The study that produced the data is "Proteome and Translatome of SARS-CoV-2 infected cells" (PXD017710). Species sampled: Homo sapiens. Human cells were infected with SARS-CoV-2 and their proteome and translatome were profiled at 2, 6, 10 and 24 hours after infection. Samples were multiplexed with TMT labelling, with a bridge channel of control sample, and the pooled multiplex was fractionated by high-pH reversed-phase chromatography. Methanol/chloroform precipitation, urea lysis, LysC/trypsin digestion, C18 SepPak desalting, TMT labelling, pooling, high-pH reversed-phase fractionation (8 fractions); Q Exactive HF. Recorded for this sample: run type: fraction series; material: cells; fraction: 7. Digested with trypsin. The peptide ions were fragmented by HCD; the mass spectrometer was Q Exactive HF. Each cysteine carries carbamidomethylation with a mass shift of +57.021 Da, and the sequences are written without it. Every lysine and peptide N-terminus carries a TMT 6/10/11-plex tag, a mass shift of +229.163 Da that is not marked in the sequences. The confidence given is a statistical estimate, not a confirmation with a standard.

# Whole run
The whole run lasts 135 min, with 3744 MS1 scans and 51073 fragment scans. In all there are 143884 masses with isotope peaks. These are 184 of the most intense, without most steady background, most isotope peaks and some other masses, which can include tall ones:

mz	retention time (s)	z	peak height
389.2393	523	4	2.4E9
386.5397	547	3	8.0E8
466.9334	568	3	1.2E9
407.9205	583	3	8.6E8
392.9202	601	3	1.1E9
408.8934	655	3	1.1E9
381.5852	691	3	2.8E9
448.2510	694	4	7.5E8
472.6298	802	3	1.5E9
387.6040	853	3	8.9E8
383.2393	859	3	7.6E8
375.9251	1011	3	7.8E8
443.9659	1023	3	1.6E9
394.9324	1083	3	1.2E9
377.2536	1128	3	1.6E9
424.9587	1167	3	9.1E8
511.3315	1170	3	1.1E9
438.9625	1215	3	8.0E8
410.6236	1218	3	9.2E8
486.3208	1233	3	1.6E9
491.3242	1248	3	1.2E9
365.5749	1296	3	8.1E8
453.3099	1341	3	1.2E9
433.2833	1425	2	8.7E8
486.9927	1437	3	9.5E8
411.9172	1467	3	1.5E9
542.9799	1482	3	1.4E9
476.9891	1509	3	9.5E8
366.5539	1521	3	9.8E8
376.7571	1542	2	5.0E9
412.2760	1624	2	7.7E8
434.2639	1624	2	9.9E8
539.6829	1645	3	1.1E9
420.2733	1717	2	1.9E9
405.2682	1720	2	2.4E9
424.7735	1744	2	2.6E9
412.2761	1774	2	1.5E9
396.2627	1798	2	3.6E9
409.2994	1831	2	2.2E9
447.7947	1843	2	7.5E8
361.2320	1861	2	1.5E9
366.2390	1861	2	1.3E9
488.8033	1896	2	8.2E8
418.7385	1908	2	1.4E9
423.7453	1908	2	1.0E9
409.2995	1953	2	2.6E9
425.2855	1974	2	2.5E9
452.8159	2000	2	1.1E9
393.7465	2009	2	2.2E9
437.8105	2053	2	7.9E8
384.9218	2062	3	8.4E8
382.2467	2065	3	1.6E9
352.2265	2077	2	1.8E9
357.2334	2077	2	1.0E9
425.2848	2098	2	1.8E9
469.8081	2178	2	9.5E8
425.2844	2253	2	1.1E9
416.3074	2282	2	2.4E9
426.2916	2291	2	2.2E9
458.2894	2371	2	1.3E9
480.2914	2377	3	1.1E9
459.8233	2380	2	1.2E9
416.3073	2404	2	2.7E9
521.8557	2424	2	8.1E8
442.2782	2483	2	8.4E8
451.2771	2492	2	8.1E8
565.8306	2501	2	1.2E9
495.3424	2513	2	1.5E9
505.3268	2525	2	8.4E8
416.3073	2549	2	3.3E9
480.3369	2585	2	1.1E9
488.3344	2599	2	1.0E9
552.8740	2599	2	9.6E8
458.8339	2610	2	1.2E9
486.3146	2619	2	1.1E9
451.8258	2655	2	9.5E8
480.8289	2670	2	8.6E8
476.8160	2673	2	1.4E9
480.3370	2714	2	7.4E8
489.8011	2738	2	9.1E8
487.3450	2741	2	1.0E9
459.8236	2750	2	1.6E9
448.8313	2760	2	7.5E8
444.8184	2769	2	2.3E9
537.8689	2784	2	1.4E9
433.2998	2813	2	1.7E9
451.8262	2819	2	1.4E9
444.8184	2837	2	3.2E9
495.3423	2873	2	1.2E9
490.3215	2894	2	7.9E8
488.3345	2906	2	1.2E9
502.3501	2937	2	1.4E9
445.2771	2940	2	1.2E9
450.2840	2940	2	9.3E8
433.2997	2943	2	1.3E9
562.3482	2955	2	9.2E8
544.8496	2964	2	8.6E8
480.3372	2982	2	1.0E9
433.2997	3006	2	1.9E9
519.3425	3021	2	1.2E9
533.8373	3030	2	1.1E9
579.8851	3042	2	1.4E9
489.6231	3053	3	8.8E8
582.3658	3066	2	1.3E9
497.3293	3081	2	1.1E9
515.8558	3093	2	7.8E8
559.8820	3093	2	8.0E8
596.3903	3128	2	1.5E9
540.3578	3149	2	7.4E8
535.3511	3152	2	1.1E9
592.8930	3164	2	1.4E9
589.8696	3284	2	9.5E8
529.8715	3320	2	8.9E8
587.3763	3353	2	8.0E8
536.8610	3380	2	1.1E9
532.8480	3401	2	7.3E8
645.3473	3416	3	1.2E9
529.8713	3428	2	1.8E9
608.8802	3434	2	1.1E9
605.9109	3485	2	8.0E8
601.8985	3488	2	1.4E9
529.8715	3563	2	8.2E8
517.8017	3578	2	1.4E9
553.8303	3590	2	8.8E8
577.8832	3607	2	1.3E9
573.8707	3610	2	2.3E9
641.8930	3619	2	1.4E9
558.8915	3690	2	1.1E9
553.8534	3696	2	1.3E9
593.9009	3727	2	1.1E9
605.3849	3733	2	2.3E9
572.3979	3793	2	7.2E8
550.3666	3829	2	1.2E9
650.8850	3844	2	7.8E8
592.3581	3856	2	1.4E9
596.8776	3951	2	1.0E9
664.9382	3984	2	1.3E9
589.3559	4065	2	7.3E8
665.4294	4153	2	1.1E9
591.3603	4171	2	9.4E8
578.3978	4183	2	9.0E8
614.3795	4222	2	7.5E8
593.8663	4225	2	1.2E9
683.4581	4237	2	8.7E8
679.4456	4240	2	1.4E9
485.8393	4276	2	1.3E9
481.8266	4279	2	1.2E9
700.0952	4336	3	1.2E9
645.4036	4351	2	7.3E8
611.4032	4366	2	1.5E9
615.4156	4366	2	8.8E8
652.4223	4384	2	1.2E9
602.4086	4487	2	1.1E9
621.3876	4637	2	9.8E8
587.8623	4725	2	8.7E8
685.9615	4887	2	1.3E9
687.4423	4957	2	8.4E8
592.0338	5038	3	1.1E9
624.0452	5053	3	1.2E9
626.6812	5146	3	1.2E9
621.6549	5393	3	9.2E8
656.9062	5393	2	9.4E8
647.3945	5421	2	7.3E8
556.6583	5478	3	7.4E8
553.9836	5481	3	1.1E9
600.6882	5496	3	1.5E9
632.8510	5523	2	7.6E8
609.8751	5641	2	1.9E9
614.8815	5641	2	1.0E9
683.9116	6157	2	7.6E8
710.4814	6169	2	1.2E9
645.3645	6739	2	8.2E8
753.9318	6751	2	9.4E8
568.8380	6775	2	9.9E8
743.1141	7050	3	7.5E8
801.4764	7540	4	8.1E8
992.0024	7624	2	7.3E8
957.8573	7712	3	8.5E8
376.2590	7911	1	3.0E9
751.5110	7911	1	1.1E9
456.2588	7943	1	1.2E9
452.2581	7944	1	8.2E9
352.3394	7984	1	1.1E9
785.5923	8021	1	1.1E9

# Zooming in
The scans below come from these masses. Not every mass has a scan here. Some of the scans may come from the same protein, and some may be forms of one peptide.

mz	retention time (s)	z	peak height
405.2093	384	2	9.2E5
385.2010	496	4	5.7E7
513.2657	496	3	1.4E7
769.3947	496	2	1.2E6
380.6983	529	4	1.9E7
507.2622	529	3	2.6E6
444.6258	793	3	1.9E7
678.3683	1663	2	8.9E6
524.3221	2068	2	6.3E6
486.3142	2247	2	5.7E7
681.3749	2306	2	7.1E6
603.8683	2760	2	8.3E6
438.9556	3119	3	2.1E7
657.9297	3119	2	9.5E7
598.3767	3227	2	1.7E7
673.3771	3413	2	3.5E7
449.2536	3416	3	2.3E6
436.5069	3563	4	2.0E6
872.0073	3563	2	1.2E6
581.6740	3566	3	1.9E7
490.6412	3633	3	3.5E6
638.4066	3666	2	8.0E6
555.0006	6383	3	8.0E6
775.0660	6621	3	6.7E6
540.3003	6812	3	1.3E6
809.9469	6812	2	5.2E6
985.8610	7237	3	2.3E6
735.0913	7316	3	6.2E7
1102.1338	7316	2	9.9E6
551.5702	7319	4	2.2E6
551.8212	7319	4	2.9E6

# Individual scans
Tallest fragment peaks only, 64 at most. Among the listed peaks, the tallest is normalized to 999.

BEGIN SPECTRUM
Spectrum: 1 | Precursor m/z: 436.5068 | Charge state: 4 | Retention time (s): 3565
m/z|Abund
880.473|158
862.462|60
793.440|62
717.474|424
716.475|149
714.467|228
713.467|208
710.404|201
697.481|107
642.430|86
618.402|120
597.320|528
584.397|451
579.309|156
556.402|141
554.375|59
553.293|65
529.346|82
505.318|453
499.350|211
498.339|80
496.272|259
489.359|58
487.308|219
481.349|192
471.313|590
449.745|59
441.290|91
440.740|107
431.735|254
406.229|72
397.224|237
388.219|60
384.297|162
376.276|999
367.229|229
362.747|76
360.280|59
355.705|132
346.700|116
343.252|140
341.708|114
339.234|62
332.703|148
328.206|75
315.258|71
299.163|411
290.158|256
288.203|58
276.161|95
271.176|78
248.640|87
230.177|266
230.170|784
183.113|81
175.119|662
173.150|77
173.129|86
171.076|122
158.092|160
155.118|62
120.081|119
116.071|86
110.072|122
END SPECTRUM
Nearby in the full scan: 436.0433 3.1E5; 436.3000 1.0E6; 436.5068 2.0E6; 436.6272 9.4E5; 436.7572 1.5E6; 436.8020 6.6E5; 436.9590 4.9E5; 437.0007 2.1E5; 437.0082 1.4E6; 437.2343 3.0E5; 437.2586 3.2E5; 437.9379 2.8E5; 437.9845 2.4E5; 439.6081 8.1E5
Shortlist:
1. HETLTSLNLEK: firm
Protein: Protein FAM162A (FAM162A, Q96A26)
Fragment annotation: 110.072 = immonium H, 230.170 = cleaved tag, 248.640 = b2++, 290.158 = b3-H2O++, 299.163 = b3++, 339.234 = a1, 346.700 = b4-H2O++, 355.705 = b4++, 367.229 = b1, 376.276 = y1, 397.224 = b5-H2O++, 406.229 = b5++, 440.740 = b6-H2O++, 449.745 = b6++, 487.308 = y2-H2O, 496.272 = b2, 505.318 = y2, 579.309 = b3-H2O, 597.320 = b3, 618.402 = y3, 710.404 = b4, 793.440 = b5-H2O, 880.473 = b6-H2O

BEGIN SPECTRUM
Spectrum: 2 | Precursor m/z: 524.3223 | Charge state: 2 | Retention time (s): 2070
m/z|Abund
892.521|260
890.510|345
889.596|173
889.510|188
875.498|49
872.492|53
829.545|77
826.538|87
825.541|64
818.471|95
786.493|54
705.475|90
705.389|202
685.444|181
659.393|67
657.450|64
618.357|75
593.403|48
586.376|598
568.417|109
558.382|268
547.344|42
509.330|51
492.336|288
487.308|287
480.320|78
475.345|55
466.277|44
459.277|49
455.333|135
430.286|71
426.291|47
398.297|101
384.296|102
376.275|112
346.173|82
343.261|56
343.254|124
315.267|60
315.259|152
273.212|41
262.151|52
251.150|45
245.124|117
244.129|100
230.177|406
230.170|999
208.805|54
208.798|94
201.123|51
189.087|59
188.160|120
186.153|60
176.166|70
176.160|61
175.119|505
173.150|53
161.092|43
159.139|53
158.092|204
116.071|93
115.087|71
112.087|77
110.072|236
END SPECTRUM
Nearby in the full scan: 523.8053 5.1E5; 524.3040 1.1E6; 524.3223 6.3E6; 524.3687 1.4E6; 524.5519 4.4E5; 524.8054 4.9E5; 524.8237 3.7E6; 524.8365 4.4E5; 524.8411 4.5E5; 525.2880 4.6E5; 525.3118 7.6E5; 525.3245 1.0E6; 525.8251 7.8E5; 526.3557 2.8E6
Shortlist:
1. LSGVVTSR: firm
Protein: Ladinin-1 (LAD1, O00515)
Fragment annotation: 112.087 = immonium R-NH3, 158.092 = y1-NH3, 175.119 = y1, 230.170 = cleaved tag, 244.129 = int SGV, 245.124 = y2-NH3, 262.151 = y2, 315.259 = a1, 343.254 = b1, 346.173 = y3-NH3, 430.286 = b2, 487.308 = b3, 558.382 = a4, 586.376 = b4, 618.357 = y6, 657.450 = a5, 685.444 = b5, 705.389 = y7, 786.493 = b6

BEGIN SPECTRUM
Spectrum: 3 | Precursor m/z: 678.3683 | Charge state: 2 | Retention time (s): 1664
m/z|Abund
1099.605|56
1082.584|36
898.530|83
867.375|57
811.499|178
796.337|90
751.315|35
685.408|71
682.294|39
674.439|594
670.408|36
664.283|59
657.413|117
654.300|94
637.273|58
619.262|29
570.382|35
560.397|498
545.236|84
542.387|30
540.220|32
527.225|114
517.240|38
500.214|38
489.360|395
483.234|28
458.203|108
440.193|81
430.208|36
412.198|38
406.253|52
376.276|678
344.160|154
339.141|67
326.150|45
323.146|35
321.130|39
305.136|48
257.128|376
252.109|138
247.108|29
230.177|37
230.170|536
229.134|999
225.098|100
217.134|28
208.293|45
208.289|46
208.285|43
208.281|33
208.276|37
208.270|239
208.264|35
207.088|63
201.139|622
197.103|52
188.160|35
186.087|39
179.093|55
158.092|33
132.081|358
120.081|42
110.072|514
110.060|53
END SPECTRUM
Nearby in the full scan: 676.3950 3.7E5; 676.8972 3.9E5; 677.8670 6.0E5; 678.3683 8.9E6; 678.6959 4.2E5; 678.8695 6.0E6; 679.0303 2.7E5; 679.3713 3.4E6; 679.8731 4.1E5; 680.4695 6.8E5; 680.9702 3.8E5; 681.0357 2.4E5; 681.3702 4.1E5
Shortlist: not identified

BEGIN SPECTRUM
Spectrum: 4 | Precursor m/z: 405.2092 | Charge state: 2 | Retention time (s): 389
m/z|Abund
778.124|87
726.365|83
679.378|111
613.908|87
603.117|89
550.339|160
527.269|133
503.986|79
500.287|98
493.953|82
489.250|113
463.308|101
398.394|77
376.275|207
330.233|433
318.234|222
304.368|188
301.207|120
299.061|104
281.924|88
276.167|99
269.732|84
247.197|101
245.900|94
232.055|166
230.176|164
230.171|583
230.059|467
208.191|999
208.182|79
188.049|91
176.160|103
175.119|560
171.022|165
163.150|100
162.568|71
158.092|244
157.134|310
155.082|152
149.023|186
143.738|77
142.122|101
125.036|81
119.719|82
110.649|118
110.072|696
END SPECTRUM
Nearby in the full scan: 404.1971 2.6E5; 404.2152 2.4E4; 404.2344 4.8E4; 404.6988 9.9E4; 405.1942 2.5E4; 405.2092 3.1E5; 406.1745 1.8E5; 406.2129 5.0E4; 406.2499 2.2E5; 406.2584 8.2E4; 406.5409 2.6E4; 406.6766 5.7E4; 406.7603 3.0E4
Shortlist: no confident match

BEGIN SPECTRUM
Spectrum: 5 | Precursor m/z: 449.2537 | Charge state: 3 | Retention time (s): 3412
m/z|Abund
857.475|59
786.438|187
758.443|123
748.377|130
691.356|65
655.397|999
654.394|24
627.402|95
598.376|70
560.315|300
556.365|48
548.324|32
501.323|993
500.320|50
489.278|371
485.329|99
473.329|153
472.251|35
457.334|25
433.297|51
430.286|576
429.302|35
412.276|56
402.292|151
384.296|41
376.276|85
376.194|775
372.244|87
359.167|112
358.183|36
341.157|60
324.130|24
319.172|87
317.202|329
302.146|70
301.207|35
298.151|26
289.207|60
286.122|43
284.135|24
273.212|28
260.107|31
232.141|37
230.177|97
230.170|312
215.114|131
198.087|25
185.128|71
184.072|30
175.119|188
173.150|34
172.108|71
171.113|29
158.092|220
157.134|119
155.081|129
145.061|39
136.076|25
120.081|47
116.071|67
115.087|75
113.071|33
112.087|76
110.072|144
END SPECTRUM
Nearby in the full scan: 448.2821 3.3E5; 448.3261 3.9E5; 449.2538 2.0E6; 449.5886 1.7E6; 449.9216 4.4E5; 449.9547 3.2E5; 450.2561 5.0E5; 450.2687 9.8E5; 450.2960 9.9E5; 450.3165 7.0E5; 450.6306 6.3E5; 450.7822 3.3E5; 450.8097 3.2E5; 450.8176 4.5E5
Shortlist:
1. SLAPGMALGSGR: firm
Protein: Ladinin-1 (LAD1, O00515)
Fragment annotation: 112.087 = immonium R-NH3, 145.061 = int GS, 155.081 = int PG, 157.134 = int LA-CO, 158.092 = y1-NH3, 171.113 = int LG, 175.119 = y1, 185.128 = int LA, 215.114 = y2-NH3, 230.170 = cleaved tag, 232.141 = y2, 260.107 = int GMA, 286.122 = int PGM, 289.207 = a1, 302.146 = y3-NH3, 317.202 = b1, 319.172 = y3, 358.183 = y4-H2O, 359.167 = y4-NH3, 376.194 = y4, 402.292 = a2, 412.276 = b2-H2O, 430.286 = b2, 472.251 = y5-NH3, 473.329 = a3, 489.278 = y5, 501.323 = b3, 560.315 = y6, 598.376 = b4, 627.402 = a5, 655.397 = b5, 691.356 = y7, 748.377 = y8, 758.443 = a6, 786.438 = b6, 857.475 = b7

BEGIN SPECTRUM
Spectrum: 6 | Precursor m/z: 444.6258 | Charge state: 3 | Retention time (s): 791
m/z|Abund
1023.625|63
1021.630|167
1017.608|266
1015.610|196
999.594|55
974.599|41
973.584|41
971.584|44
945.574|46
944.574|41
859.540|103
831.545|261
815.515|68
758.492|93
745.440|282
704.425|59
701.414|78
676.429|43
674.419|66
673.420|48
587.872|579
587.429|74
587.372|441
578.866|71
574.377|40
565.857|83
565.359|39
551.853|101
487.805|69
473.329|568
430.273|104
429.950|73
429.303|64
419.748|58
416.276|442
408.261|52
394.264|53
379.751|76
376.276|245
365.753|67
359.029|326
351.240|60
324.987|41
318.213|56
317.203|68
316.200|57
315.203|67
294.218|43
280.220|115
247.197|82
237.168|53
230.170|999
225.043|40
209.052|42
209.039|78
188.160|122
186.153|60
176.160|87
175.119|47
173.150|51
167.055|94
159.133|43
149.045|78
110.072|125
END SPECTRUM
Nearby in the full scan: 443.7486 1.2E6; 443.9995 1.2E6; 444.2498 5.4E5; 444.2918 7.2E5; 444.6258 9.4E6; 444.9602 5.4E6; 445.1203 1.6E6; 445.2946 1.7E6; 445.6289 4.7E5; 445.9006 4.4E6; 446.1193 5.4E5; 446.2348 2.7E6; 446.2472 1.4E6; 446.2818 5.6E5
Shortlist:
1. KGGGTPK: firm
Protein: Calmodulin-regulated spectrin-associated protein 3 (CAMSAP3, Q9P1Y5) (or a close relative)
Fragment annotation: 230.170 = cleaved tag, 237.168 = y2++, 294.218 = b1++, 316.200 = y4++, 351.240 = b3++, 376.276 = y1, 379.751 = b4++, 430.273 = b5++, 473.329 = y2, 574.377 = y3, 587.429 = b1, 745.440 = y6, 758.492 = b4, 831.545 = a5, 859.540 = b5

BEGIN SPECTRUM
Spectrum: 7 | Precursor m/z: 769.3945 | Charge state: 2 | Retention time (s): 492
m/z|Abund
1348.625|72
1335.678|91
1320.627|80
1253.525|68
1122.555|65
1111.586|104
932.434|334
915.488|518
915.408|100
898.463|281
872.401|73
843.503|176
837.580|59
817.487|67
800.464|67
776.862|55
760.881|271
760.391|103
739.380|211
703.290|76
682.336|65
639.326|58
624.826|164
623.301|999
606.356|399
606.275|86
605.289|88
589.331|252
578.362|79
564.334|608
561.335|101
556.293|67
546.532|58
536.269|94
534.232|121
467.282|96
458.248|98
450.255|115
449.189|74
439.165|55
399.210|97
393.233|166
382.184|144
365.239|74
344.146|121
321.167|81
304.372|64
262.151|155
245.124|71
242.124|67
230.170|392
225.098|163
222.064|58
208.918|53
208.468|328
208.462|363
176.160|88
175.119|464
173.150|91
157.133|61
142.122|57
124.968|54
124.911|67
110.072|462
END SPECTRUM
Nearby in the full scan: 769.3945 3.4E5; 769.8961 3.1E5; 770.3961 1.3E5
Shortlist:
1. YGRPPDSHHSR: firm
Protein: Serine/arginine-rich splicing factor 2 (SRSF2, Q01130)
Fragment annotation: 110.072 = immonium H, 175.119 = y1, 225.098 = int SH, 230.170 = cleaved tag, 245.124 = y2-NH3, 262.151 = y2, 365.239 = a1, 382.184 = y3-NH3, 393.233 = b1, 399.210 = y3, 449.189 = int SHHS, 450.255 = b2, 458.248 = b6++, 534.232 = int PPDSH, 536.269 = y4, 578.362 = a3, 589.331 = b3-NH3, 605.289 = y5-H2O, 606.275 = y5-NH3, 606.356 = b3, 623.301 = y5, 682.336 = b10++, 760.391 = precursor-H2O++, 760.881 = precursor-NH3++, 800.464 = b5, 898.463 = b6-NH3, 915.408 = y8-NH3, 915.488 = b6, 932.434 = y8, 1122.555 = b8-NH3

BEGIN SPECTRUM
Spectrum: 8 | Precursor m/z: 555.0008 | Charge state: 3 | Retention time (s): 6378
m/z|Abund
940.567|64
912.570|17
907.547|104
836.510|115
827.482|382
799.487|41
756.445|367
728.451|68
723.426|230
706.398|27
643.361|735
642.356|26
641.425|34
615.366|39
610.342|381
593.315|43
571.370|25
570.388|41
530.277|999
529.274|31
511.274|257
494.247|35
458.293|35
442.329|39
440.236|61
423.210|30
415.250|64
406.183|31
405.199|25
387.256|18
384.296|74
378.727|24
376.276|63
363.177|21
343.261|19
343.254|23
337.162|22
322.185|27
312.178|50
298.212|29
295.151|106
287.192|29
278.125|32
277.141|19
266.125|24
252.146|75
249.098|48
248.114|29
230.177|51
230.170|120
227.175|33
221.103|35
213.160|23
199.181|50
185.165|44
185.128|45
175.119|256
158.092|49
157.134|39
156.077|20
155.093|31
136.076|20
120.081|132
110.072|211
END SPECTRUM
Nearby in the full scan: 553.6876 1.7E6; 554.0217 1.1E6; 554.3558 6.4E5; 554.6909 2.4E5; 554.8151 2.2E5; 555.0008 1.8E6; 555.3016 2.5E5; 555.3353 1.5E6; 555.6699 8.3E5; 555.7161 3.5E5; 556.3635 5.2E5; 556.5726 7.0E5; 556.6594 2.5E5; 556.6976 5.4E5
Shortlist:
1. GQDLLALIVAQHR: firm
Protein: Chromodomain-helicase-DNA-binding protein 1-like (CHD1L, Q86WJ1)
Fragment annotation: 110.072 = immonium H, 157.134 = int LA-CO, 158.092 = y1-NH3, 175.119 = y1, 185.128 = int LA, 185.165 = int IV-CO, 199.181 = int LL-CO, 213.160 = int IV, 227.175 = int LL, 230.170 = cleaved tag, 266.125 = int QH, 287.192 = b1, 295.151 = y2-NH3, 298.212 = int LLA, 312.178 = y2, 337.162 = int AQH, 387.256 = a2, 415.250 = b2, 423.210 = y3-NH3, 440.236 = y3, 494.247 = y4-NH3, 511.274 = y4, 530.277 = b3, 593.315 = y5-NH3, 610.342 = y5, 615.366 = a4, 643.361 = b4, 706.398 = y6-NH3, 723.426 = y6, 728.451 = a5, 756.445 = b5, 799.487 = a6, 827.482 = b6, 836.510 = y7, 907.547 = y8, 912.570 = a7, 940.567 = b7

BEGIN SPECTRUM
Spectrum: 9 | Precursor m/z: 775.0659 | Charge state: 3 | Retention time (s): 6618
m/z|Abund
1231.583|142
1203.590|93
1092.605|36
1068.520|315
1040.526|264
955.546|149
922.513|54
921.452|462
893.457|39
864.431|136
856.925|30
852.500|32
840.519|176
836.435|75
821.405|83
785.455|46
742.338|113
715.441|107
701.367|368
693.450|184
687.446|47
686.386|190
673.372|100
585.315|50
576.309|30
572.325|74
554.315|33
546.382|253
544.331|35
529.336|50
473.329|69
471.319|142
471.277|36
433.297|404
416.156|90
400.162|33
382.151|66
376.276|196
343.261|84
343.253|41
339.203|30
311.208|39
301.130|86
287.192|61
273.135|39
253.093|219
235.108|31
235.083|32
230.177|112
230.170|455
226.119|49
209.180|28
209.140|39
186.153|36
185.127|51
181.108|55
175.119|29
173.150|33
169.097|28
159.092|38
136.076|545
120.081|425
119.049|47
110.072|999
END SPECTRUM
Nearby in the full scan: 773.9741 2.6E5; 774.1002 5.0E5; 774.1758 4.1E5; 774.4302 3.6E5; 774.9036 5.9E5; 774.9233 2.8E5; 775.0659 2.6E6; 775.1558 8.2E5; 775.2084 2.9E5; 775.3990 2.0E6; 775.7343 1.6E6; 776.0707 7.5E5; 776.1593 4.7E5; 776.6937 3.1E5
Shortlist:
1. GPSTEYGFYHDFFLGK: firm
Protein: Threonine--tRNA ligase, mitochondrial (TARS2, Q9BW92)
Fragment annotation: 110.072 = immonium H, 120.081 = immonium F, 136.076 = immonium Y, 230.170 = cleaved tag, 253.093 = int HD, 273.135 = int YH-CO, 287.192 = b1, 301.130 = int YH, 376.276 = y1, 400.162 = int HDF, 416.156 = int YHD, 433.297 = y2, 471.277 = b3, 544.331 = a4, 546.382 = y3, 554.315 = b4-H2O, 572.325 = b4, 673.372 = a5, 693.450 = y4, 701.367 = b5, 742.338 = b11++, 836.435 = a6, 840.519 = y5, 864.431 = b6, 893.457 = a7, 921.452 = b7, 955.546 = y6, 1040.526 = a8, 1068.520 = b8, 1092.605 = y7, 1203.590 = a9, 1231.583 = b9

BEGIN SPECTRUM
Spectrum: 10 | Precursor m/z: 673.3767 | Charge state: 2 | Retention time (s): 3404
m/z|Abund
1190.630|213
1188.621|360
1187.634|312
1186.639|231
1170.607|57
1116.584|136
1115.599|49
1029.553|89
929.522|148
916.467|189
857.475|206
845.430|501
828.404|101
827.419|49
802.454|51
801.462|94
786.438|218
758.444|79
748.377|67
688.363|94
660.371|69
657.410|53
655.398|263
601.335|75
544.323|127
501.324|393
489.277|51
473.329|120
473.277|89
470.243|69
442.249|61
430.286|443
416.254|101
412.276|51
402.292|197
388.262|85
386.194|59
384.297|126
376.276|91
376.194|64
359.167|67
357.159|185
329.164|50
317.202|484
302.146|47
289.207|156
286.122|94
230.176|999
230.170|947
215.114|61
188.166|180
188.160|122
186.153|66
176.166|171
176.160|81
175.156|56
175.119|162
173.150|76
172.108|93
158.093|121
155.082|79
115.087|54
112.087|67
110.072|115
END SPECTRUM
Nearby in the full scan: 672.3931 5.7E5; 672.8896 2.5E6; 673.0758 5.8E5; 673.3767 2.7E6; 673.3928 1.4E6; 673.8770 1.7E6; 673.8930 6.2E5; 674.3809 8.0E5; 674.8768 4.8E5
The same neutral mass as scan 5, at another charge and at about the same time. Recurring here: scan 5's b3, b5, b6, b7, y1, y4, y5 and y8.
Shortlist:
1. SLAPGMALGSGR: firm
Protein: Ladinin-1 (LAD1, O00515)
Fragment annotation: 112.087 = immonium R-NH3, 158.093 = y1-NH3, 175.119 = y1, 215.114 = y2-NH3, 230.170 = cleaved tag, 286.122 = int PGM, 289.207 = a1, 302.146 = y3-NH3, 317.202 = b1, 357.159 = int APGM, 359.167 = y4-NH3, 376.194 = y4, 402.292 = a2, 412.276 = b2-H2O, 430.286 = b2, 470.243 = int PGMAL, 473.329 = a3, 489.277 = y5, 501.324 = b3, 655.398 = b5, 748.377 = y8, 758.444 = a6, 786.438 = b6, 827.419 = y9-H2O, 828.404 = y9-NH3, 845.430 = y9, 857.475 = b7, 916.467 = y10, 1029.553 = y11

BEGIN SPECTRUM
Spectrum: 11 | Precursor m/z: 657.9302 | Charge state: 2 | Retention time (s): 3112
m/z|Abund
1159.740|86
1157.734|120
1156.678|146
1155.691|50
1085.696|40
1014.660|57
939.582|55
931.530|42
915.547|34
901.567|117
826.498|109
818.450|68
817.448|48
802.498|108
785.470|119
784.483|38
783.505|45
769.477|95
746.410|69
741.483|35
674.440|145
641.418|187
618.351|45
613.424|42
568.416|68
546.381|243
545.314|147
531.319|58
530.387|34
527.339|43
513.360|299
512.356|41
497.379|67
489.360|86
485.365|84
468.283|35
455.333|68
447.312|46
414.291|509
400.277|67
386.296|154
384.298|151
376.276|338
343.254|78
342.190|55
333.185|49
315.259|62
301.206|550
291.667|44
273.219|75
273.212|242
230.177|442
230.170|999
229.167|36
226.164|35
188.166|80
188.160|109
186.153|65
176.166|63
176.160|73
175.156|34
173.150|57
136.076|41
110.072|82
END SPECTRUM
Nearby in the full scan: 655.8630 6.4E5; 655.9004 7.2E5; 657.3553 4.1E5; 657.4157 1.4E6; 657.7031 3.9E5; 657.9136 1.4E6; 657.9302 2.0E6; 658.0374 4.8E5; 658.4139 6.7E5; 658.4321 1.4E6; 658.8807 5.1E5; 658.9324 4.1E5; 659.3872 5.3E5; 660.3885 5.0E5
Shortlist:
1. ALVQQGLK: firm
Protein: Dehydrogenase/reductase SDR family member 11 (DHRS11, Q6UWP2)
Fragment annotation: 230.170 = cleaved tag, 273.212 = a1, 301.206 = b1, 376.276 = y1, 386.296 = a2, 414.291 = b2, 485.365 = a3, 489.360 = y2, 513.360 = b3, 546.381 = y3, 613.424 = a4, 641.418 = b4, 674.440 = y4, 741.483 = a5, 769.477 = b5, 785.470 = y5-NH3, 802.498 = y5, 826.498 = b6, 901.567 = y6, 939.582 = b7, 1014.660 = y7

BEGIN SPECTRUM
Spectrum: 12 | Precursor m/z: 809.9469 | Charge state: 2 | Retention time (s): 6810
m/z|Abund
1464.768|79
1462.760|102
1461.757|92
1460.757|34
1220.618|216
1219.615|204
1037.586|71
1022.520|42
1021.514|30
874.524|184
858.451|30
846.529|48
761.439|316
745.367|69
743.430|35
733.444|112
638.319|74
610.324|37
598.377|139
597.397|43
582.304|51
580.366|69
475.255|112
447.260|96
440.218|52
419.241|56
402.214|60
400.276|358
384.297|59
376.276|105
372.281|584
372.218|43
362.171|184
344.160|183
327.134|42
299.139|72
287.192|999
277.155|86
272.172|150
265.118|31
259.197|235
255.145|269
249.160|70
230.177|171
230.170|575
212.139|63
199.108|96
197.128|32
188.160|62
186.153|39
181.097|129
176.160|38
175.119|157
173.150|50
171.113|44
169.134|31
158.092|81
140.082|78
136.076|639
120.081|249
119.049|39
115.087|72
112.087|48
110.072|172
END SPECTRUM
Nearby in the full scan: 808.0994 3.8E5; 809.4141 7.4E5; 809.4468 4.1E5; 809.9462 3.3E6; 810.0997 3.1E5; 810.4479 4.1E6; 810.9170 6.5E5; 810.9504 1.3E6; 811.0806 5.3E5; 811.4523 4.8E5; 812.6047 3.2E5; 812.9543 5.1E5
Shortlist:
1. GIPTYIYYFPR: firm
Protein: Chromodomain-helicase-DNA-binding protein 1-like (CHD1L, Q86WJ1)
Fragment annotation: 112.087 = immonium R-NH3, 120.081 = immonium F, 136.076 = immonium Y, 158.092 = y1-NH3, 171.113 = int PT-CO, 175.119 = y1, 181.097 = int PT-H2O, 199.108 = int PT, 230.170 = cleaved tag, 249.160 = int YI-CO, 255.145 = y2-NH3, 259.197 = a1, 265.118 = int TY, 272.172 = y2, 277.155 = int YI, 287.192 = b1, 299.139 = int YY-CO, 327.134 = int YY, 344.160 = int PTY-H2O, 362.171 = int PTY, 372.281 = a2, 400.276 = b2, 402.214 = y3-NH3, 419.241 = y3, 440.218 = int YIY, 475.255 = int IPTY, 580.366 = b4-H2O, 582.304 = y4, 598.377 = b4, 638.319 = int PTYIY, 733.444 = a5, 743.430 = b5-H2O, 745.367 = y5, 761.439 = b5, 846.529 = a6, 858.451 = y6, 874.524 = b6, 1021.514 = y7, 1037.586 = b7, 1219.615 = y9, 1220.618 = y9 13C

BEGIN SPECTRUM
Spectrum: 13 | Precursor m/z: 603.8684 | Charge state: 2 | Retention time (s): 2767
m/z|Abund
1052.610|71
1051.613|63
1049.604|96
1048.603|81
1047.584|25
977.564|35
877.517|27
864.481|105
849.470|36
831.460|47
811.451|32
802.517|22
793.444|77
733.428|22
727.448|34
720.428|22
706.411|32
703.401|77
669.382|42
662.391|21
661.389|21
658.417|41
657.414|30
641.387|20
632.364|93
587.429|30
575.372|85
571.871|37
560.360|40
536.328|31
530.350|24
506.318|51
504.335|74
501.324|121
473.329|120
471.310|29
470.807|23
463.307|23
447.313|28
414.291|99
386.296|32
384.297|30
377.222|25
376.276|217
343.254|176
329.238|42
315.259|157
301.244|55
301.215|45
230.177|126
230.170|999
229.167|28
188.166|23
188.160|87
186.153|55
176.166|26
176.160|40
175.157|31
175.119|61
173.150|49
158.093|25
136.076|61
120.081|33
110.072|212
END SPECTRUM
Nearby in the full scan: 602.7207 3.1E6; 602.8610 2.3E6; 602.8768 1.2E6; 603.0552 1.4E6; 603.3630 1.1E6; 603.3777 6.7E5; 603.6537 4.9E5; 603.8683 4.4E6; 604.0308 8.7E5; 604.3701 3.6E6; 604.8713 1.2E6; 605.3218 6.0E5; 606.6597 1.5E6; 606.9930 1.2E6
Shortlist:
1. LASMAQK: firm
Protein: Threonine--tRNA ligase, mitochondrial (TARS2, Q9BW92)
Fragment annotation: 230.170 = cleaved tag, 315.259 = a1, 343.254 = b1, 376.276 = y1, 386.296 = a2, 414.291 = b2, 473.329 = a3, 501.324 = b3, 504.335 = y2, 575.372 = y3, 632.364 = b4, 703.401 = b5, 706.411 = y4, 793.444 = y5, 831.460 = b6, 864.481 = y6

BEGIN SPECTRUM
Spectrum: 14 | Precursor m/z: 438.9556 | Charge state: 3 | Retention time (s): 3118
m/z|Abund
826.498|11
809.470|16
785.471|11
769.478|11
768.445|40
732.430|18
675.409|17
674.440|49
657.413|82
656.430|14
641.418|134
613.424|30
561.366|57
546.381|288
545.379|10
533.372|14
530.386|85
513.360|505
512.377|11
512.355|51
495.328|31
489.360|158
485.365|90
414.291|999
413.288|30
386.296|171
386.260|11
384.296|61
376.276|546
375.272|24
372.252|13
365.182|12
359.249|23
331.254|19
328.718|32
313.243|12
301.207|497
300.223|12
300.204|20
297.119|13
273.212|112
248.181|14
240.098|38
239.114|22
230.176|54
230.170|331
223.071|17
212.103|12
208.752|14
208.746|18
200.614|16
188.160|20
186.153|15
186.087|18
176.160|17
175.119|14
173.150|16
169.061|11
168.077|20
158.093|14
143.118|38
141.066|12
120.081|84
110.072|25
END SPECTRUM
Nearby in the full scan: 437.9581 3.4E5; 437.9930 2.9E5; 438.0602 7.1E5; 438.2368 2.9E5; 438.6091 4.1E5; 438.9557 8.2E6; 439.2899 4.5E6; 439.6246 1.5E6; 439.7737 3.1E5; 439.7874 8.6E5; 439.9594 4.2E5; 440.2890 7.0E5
The same neutral mass as scan 11, at another charge and at about the same time. Shared peaks include scan 11's b3, b4, b5, b6, y1, y2, y3 and y4.
Shortlist:
1. ALVQQGLK: firm
Protein: Dehydrogenase/reductase SDR family member 11 (DHRS11, Q6UWP2)
Fragment annotation: 158.093 = int QG-CO, 186.087 = int QG, 230.170 = cleaved tag, 273.212 = a1, 301.207 = b1, 359.249 = y1-NH3, 376.276 = y1, 386.296 = a2, 414.291 = b2, 485.365 = a3, 489.360 = y2, 513.360 = b3, 546.381 = y3, 613.424 = a4, 641.418 = b4, 656.430 = y4-H2O, 657.413 = y4-NH3, 674.440 = y4, 769.478 = b5, 785.471 = y5-NH3, 809.470 = b6-NH3, 826.498 = b6

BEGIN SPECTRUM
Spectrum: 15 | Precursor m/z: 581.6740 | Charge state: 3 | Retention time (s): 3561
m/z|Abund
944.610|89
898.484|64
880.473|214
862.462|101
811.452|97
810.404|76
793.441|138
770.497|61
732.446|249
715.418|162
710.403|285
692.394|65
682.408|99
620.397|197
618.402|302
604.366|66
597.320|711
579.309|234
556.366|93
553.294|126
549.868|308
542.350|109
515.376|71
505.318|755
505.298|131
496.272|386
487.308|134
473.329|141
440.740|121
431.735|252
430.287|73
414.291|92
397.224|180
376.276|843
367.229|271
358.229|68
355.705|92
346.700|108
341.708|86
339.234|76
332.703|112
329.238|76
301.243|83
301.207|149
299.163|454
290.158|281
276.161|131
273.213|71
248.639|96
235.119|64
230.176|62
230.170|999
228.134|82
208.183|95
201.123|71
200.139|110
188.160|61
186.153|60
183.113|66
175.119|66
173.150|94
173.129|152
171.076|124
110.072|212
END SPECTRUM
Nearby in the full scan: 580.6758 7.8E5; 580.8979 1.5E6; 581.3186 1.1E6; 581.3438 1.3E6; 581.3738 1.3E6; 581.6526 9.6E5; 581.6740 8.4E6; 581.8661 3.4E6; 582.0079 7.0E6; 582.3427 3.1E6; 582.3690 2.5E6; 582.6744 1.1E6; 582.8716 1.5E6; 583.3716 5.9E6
Same neutral mass as scan 1, at another charge and at about the same time. The peaks in common include that scan's b2++, b3, b3++, b4, b4++, y1, y2 and y3.
Shortlist:
1. HETLTSLNLEK: firm
Protein: Protein FAM162A (FAM162A, Q96A26)
Fragment annotation: 110.072 = immonium H, 173.129 = int SL-CO, 183.113 = int SL-H2O, 200.139 = int LN-CO, 201.123 = int SL, 228.134 = int LN, 230.170 = cleaved tag, 248.639 = b2++, 290.158 = b3-H2O++, 299.163 = b3++, 339.234 = a1, 346.700 = b4-H2O++, 355.705 = b4++, 367.229 = b1, 376.276 = y1, 397.224 = b5-H2O++, 440.740 = b6-H2O++, 487.308 = y2-H2O, 496.272 = b2, 505.318 = y2, 579.309 = b3-H2O, 597.320 = b3, 618.402 = y3, 682.408 = a4, 692.394 = b4-H2O, 710.403 = b4, 715.418 = y4-NH3, 732.446 = y4, 793.441 = b5-H2O, 811.452 = b5, 880.473 = b6-H2O, 898.484 = b6

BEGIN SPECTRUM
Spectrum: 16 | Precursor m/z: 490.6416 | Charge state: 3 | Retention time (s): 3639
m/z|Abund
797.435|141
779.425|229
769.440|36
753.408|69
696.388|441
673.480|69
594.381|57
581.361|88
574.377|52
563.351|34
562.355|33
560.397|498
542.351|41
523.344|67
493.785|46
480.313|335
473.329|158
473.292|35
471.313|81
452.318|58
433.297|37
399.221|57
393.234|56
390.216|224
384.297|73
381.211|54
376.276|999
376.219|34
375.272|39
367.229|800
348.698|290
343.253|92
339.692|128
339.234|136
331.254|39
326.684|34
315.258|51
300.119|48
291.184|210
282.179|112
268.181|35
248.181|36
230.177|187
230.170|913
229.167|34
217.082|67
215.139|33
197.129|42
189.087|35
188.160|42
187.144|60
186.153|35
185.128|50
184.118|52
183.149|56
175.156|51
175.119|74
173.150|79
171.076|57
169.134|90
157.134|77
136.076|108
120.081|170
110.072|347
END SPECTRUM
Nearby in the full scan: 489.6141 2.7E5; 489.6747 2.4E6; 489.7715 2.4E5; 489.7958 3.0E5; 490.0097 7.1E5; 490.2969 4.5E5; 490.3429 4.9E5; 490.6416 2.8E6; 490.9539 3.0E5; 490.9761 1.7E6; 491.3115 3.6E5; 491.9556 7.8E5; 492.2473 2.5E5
Shortlist:
1. HITDTLALK: firm
Protein: Threonine--tRNA ligase, mitochondrial (TARS2, Q9BW92)
Fragment annotation: 110.072 = immonium H, 157.134 = int LA-CO, 184.118 = b1++, 185.128 = int LA, 187.144 = int IT-CO, 189.087 = int TD-CO, 197.129 = int IT-H2O, 215.139 = int IT, 217.082 = int TD, 230.170 = cleaved tag, 282.179 = b3-H2O++, 291.184 = b3++, 339.234 = a1, 339.692 = b4-H2O++, 348.698 = b4++, 367.229 = b1, 376.276 = y1, 390.216 = b5-H2O++, 399.221 = b5++, 452.318 = a2, 480.313 = b2, 560.397 = y3, 563.351 = b3-H2O, 581.361 = b3, 673.480 = y4, 696.388 = b4, 769.440 = a5, 779.425 = b5-H2O, 797.435 = b5

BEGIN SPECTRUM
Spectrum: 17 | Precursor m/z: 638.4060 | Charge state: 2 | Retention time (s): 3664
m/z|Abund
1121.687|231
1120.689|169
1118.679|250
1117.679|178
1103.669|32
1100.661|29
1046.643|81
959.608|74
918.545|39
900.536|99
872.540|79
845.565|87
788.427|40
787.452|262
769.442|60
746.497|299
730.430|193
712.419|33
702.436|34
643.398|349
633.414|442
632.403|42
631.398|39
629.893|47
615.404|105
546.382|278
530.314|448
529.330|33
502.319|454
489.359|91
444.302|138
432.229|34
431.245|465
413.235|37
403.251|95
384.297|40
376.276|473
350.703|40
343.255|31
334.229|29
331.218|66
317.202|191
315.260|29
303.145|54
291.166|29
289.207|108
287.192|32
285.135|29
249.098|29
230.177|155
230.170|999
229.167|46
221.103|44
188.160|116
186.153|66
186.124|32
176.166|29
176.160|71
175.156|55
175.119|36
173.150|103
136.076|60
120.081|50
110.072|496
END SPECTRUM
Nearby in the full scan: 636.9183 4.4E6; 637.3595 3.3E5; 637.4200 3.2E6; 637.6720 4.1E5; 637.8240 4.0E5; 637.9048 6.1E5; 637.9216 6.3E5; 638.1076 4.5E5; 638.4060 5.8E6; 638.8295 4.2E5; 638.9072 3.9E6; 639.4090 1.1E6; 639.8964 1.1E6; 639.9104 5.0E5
Shortlist:
1. SNVLSGIK: firm
Protein: Chromodomain-helicase-DNA-binding protein 1-like (CHD1L, Q86WJ1)
Fragment annotation: 230.170 = cleaved tag, 289.207 = a1, 317.202 = b1, 376.276 = y1, 403.251 = a2, 413.235 = b2-H2O, 431.245 = b2, 489.359 = y2, 502.319 = a3, 530.314 = b3, 546.382 = y3, 615.404 = y4-H2O, 629.893 = precursor-NH3++, 633.414 = y4, 643.398 = b4, 702.436 = a5, 712.419 = b5-H2O, 730.430 = b5, 746.497 = y5, 769.442 = b6-H2O, 787.452 = b6, 845.565 = y6, 872.540 = a7, 900.536 = b7, 959.608 = y7

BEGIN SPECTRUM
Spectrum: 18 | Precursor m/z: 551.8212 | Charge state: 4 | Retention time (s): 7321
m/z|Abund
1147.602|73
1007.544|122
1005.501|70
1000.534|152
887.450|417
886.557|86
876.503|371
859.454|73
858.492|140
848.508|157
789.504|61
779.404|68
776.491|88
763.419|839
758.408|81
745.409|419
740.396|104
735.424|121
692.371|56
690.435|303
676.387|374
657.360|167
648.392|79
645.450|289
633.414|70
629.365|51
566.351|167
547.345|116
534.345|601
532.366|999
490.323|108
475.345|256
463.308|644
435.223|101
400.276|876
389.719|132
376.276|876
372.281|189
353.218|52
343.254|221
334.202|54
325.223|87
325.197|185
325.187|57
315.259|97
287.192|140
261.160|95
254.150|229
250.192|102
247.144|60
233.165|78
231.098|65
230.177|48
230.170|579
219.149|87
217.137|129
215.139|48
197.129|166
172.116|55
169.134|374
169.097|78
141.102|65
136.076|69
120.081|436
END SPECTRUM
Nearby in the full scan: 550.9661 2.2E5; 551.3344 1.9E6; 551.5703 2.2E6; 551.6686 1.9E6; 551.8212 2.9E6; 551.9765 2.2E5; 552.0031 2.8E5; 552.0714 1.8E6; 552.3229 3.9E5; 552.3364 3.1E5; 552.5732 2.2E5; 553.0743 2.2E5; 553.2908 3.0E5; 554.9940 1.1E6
Shortlist:
1. GLPCTELFVAPVGVASK picked at isotope +1: firm
Protein: Ladinin-1 (LAD1, O00515)
Fragment annotation: 120.081 = immonium F, 230.170 = cleaved tag, 254.150 = int PVG, 287.192 = b1, 325.187 = int APVG, 353.218 = int PVGV, 372.281 = a2, 376.276 = y1, 400.276 = b2, 463.308 = y2, 534.345 = y3, 629.365 = a4, 633.414 = y4, 657.360 = b4, 690.435 = y5, 740.396 = b5-H2O, 758.408 = b5, 789.504 = y6, 859.454 = a6, 886.557 = y7, 887.450 = b6, 1000.534 = b7, 1147.602 = b8

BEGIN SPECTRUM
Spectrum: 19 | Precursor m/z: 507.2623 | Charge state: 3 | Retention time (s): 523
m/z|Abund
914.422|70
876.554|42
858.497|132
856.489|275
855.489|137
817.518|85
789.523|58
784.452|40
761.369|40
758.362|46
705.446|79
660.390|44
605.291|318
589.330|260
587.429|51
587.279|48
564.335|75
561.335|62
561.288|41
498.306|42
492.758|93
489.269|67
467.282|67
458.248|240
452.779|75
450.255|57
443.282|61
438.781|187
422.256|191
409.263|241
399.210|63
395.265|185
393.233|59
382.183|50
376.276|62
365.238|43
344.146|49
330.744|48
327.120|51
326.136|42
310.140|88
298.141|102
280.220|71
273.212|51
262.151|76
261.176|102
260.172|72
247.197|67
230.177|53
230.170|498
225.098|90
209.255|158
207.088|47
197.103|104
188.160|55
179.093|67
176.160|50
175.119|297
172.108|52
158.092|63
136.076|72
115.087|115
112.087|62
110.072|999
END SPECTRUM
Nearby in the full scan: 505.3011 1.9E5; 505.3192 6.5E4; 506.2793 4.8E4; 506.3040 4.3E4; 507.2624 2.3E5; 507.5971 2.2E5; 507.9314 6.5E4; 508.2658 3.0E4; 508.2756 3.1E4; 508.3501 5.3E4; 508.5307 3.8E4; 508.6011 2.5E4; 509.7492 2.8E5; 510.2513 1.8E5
Relative to scan 7, the neutral mass is about 18.01 Da lighter. Recurring here: that scan's b1, b2, b6++, y1, y2 and y3. Moved by the same mass: scan 7's y5 to 605.291, y8 to 914.422.
Shortlist:
1. YGRPPDS(-18.01)HHSR: good
Protein: Serine/arginine-rich splicing factor 2 (SRSF2, Q01130)
Fragment annotation: 110.072 = immonium H, 112.087 = immonium R-NH3, 136.076 = immonium Y, 158.092 = y1-NH3, 175.119 = y1, 179.093 = int S(-18.01)H-CO, 197.103 = int HS-CO, 207.088 = int S(-18.01)H, 225.098 = int HS, 230.170 = cleaved tag, 262.151 = y2, 310.140 = int PPD, 326.136 = int S(-18.01)HH-H2O, 344.146 = int S(-18.01)HH, 365.238 = a1, 382.183 = y3-NH3, 393.233 = b1, 399.210 = y3, 422.256 = a2, 450.255 = b2, 458.248 = b6++, 492.758 = b7++, 561.288 = b8++, 587.279 = y5-H2O, 589.330 = b3-NH3, 605.291 = y5, 914.422 = y8

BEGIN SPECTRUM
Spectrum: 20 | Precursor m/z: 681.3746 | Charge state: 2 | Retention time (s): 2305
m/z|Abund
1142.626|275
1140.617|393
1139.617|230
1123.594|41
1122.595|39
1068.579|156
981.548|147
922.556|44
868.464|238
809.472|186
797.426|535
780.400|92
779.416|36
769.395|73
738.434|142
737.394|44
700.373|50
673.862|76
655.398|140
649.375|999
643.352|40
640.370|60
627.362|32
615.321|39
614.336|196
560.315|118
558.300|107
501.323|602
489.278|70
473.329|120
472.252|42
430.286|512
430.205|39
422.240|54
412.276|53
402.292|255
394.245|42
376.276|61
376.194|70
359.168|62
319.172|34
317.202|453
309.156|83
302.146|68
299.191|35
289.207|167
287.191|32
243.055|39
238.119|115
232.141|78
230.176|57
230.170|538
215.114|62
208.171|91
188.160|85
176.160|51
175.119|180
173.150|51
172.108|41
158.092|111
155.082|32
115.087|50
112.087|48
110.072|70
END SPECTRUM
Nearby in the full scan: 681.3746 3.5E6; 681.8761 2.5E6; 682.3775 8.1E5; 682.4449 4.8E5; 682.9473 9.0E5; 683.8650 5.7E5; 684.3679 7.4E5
Relative to scan 5, this peptide measures about 16.00 Da heavier. Shared peaks include scan 5's b3, b5, y1, y2, y3, y4, y5 and y6.
Shortlist:
1. SLAPGM(+15.99)ALGSGR: firm
Protein: Ladinin-1 (LAD1, O00515)
Fragment annotation: 112.087 = immonium R-NH3, 158.092 = y1-NH3, 175.119 = y1, 215.114 = y2-NH3, 230.170 = cleaved tag, 232.141 = y2, 289.207 = a1, 302.146 = y3-NH3, 317.202 = b1, 319.172 = y3, 359.168 = y4-NH3, 376.194 = y4, 402.292 = a2, 412.276 = b2-H2O, 430.286 = b2, 472.252 = y5-NH3, 473.329 = a3, 489.278 = y5, 501.323 = b3, 560.315 = y6, 643.352 = y7-CH4SO, 649.375 = precursor-CH4SO++, 655.398 = b5, 700.373 = y8-CH4SO, 738.434 = b6-CH4SO, 797.426 = y9-CH4SO, 809.472 = b7-CH4SO, 868.464 = y10-CH4SO, 922.556 = b8-CH4SO, 981.548 = y11-CH4SO

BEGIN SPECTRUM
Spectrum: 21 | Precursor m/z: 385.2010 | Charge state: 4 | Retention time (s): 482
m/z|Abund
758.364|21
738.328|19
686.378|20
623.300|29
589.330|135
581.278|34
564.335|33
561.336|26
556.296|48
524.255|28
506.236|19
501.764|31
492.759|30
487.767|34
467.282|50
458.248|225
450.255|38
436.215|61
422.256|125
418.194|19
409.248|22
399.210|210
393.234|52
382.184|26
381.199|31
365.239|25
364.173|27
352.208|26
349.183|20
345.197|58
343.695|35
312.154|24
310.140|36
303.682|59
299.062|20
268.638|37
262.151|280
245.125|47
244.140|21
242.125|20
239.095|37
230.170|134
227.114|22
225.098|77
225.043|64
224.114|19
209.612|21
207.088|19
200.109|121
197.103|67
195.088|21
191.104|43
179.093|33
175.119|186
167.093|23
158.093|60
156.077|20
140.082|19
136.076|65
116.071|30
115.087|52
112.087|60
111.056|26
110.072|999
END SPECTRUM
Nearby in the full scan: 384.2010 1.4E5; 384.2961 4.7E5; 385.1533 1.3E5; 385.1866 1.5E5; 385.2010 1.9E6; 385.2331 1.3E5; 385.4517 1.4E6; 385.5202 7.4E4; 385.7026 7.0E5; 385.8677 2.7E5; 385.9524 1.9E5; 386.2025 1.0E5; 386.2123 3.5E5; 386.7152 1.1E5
The same neutral mass as scan 7, at another charge and at about the same time. The peaks in common include scan 7's b1, b2, b6++, y1, y2, y3 and y5.
Shortlist:
1. YGRPPDSHHSR: firm
Protein: Serine/arginine-rich splicing factor 2 (SRSF2, Q01130)
Fragment annotation: 110.072 = immonium H, 112.087 = immonium R-NH3, 136.076 = immonium Y, 158.093 = y1-NH3, 175.119 = y1, 191.104 = y3-H2O++, 197.103 = int SH-CO, 200.109 = y3++, 207.088 = int SH-H2O, 225.098 = int SH, 230.170 = cleaved tag, 244.140 = y2-H2O, 245.125 = y2-NH3, 262.151 = y2, 268.638 = y4++, 303.682 = b3++, 310.140 = int PPD, 312.154 = y5++, 343.695 = b4-NH3++, 352.208 = b4++, 365.239 = a1, 381.199 = y3-H2O, 382.184 = y3-NH3, 393.234 = b1, 399.210 = y3, 418.194 = y7++, 422.256 = a2, 450.255 = b2, 458.248 = b6++, 492.759 = b7-H2O++, 501.764 = b7++, 589.330 = b3-NH3, 623.300 = y5, 686.378 = b4-NH3, 738.328 = y6

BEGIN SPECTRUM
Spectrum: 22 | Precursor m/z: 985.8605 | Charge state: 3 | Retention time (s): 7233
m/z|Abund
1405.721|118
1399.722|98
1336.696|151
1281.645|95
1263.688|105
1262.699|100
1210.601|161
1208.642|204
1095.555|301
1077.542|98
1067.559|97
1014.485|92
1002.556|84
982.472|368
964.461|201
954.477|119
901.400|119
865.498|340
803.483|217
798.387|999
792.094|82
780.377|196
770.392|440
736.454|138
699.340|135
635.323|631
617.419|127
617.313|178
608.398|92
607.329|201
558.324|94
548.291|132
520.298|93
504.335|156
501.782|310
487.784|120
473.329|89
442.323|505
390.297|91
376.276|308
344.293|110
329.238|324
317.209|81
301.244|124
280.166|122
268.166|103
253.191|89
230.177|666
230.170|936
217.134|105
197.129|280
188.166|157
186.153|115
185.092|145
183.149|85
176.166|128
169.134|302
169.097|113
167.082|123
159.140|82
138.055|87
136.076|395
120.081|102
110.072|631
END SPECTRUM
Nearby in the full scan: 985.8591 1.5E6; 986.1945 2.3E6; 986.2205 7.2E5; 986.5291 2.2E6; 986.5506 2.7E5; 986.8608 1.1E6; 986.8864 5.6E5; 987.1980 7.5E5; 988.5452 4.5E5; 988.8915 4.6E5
Shortlist: not identified

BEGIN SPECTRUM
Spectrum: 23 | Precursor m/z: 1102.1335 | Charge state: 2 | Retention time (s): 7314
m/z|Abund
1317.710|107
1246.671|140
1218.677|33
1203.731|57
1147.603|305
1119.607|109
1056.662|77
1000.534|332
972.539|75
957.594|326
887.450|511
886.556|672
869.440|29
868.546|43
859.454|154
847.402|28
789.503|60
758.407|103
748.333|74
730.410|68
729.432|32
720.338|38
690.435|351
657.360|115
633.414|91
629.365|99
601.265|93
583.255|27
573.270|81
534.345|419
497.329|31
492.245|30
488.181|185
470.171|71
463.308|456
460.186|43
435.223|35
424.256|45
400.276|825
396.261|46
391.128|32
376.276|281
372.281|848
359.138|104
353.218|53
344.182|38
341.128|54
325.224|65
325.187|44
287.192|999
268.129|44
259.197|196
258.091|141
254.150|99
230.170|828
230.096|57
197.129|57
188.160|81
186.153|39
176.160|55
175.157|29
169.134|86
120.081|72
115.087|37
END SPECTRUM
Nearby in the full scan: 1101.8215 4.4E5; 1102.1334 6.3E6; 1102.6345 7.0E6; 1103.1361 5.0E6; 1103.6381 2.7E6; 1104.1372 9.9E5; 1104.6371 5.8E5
Shortlist:
1. GLPCTELFVAPVGVASK: firm
Protein: Ladinin-1 (LAD1, O00515)
Fragment annotation: 120.081 = immonium F, 169.134 = int PV-CO, 197.129 = int PV, 230.096 = int PC-CO, 230.170 = cleaved tag, 254.150 = int PVG, 258.091 = int PC, 259.197 = a1, 287.192 = b1, 325.187 = int APVG, 341.128 = int PCT-H2O, 344.182 = int TEL, 353.218 = int PVGV, 359.138 = int PCT, 372.281 = a2, 376.276 = y1, 391.128 = int CTE, 400.276 = b2, 424.256 = int PVGVA, 463.308 = y2, 488.181 = int PCTE, 497.329 = b3, 534.345 = y3, 601.265 = int PCTEL, 629.365 = a4, 633.414 = y4, 657.360 = b4, 690.435 = y5, 730.410 = a5, 748.333 = int PCTELF, 758.407 = b5, 789.503 = y6, 859.454 = a6, 868.546 = y7-H2O, 869.440 = b6-H2O, 886.556 = y7, 887.450 = b6, 957.594 = y8, 972.539 = a7, 1000.534 = b7, 1056.662 = y9, 1119.607 = a8, 1147.603 = b8, 1203.731 = y10, 1218.677 = a9, 1246.671 = b9, 1317.710 = b10

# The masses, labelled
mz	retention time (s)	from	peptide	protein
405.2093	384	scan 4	not assigned	-
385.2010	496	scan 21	YGRPPDSHHSR	SRSF2
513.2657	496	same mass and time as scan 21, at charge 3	YGRPPDSHHSR	SRSF2
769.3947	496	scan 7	YGRPPDSHHSR	SRSF2
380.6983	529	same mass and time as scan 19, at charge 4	YGRPPDS(-18.01)HHSR	SRSF2
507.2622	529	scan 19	YGRPPDS(-18.01)HHSR	SRSF2
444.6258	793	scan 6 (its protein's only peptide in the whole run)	KGGGTPK	CAMSAP3 (or a close relative) (rests on one peptide)
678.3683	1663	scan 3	not assigned	-
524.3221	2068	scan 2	LSGVVTSR	LAD1
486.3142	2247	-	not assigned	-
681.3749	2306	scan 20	SLAPGM(+15.99)ALGSGR	LAD1
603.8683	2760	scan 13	LASMAQK	TARS2
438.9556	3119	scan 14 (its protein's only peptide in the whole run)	ALVQQGLK	DHRS11 (rests on one peptide)
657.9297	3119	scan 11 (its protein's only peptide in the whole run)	ALVQQGLK	DHRS11 (rests on one peptide)
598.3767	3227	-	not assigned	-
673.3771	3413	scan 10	SLAPGMALGSGR	LAD1
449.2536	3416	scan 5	SLAPGMALGSGR	LAD1
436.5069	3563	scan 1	HETLTSLNLEK	FAM162A
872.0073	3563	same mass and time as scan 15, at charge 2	HETLTSLNLEK	FAM162A
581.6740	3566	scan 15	HETLTSLNLEK	FAM162A
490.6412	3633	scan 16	HITDTLALK	TARS2
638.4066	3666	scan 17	SNVLSGIK	CHD1L
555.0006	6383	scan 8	GQDLLALIVAQHR	CHD1L
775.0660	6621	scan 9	GPSTEYGFYHDFFLGK	TARS2
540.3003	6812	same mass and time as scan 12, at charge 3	GIPTYIYYFPR	CHD1L
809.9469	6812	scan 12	GIPTYIYYFPR	CHD1L
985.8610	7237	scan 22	not assigned	-
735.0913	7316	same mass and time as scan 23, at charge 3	GLPCTELFVAPVGVASK	LAD1
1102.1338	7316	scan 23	GLPCTELFVAPVGVASK	LAD1
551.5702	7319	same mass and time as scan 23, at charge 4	GLPCTELFVAPVGVASK	LAD1
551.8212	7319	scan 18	GLPCTELFVAPVGVASK picked at isotope +1	LAD1

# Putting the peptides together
- Scans 2, 5, 10, 18, 20 and 23: 3 peptides of Ladinin-1 (LAD1, O00515). These scans cover residues 242-253, 425-441 and 467-474 of its 517 residues.
- Scans 8, 12 and 17: 3 peptides of Chromodomain-helicase-DNA-binding protein 1-like (CHD1L, Q86WJ1). These scans cover residues 794-806, 809-816 and 867-877 of its 897 residues.
- Scans 9, 13 and 16: 3 peptides of Threonine--tRNA ligase, mitochondrial (TARS2, Q9BW92). These scans cover residues 50-56, 154-169 and 397-405 of its 718 residues.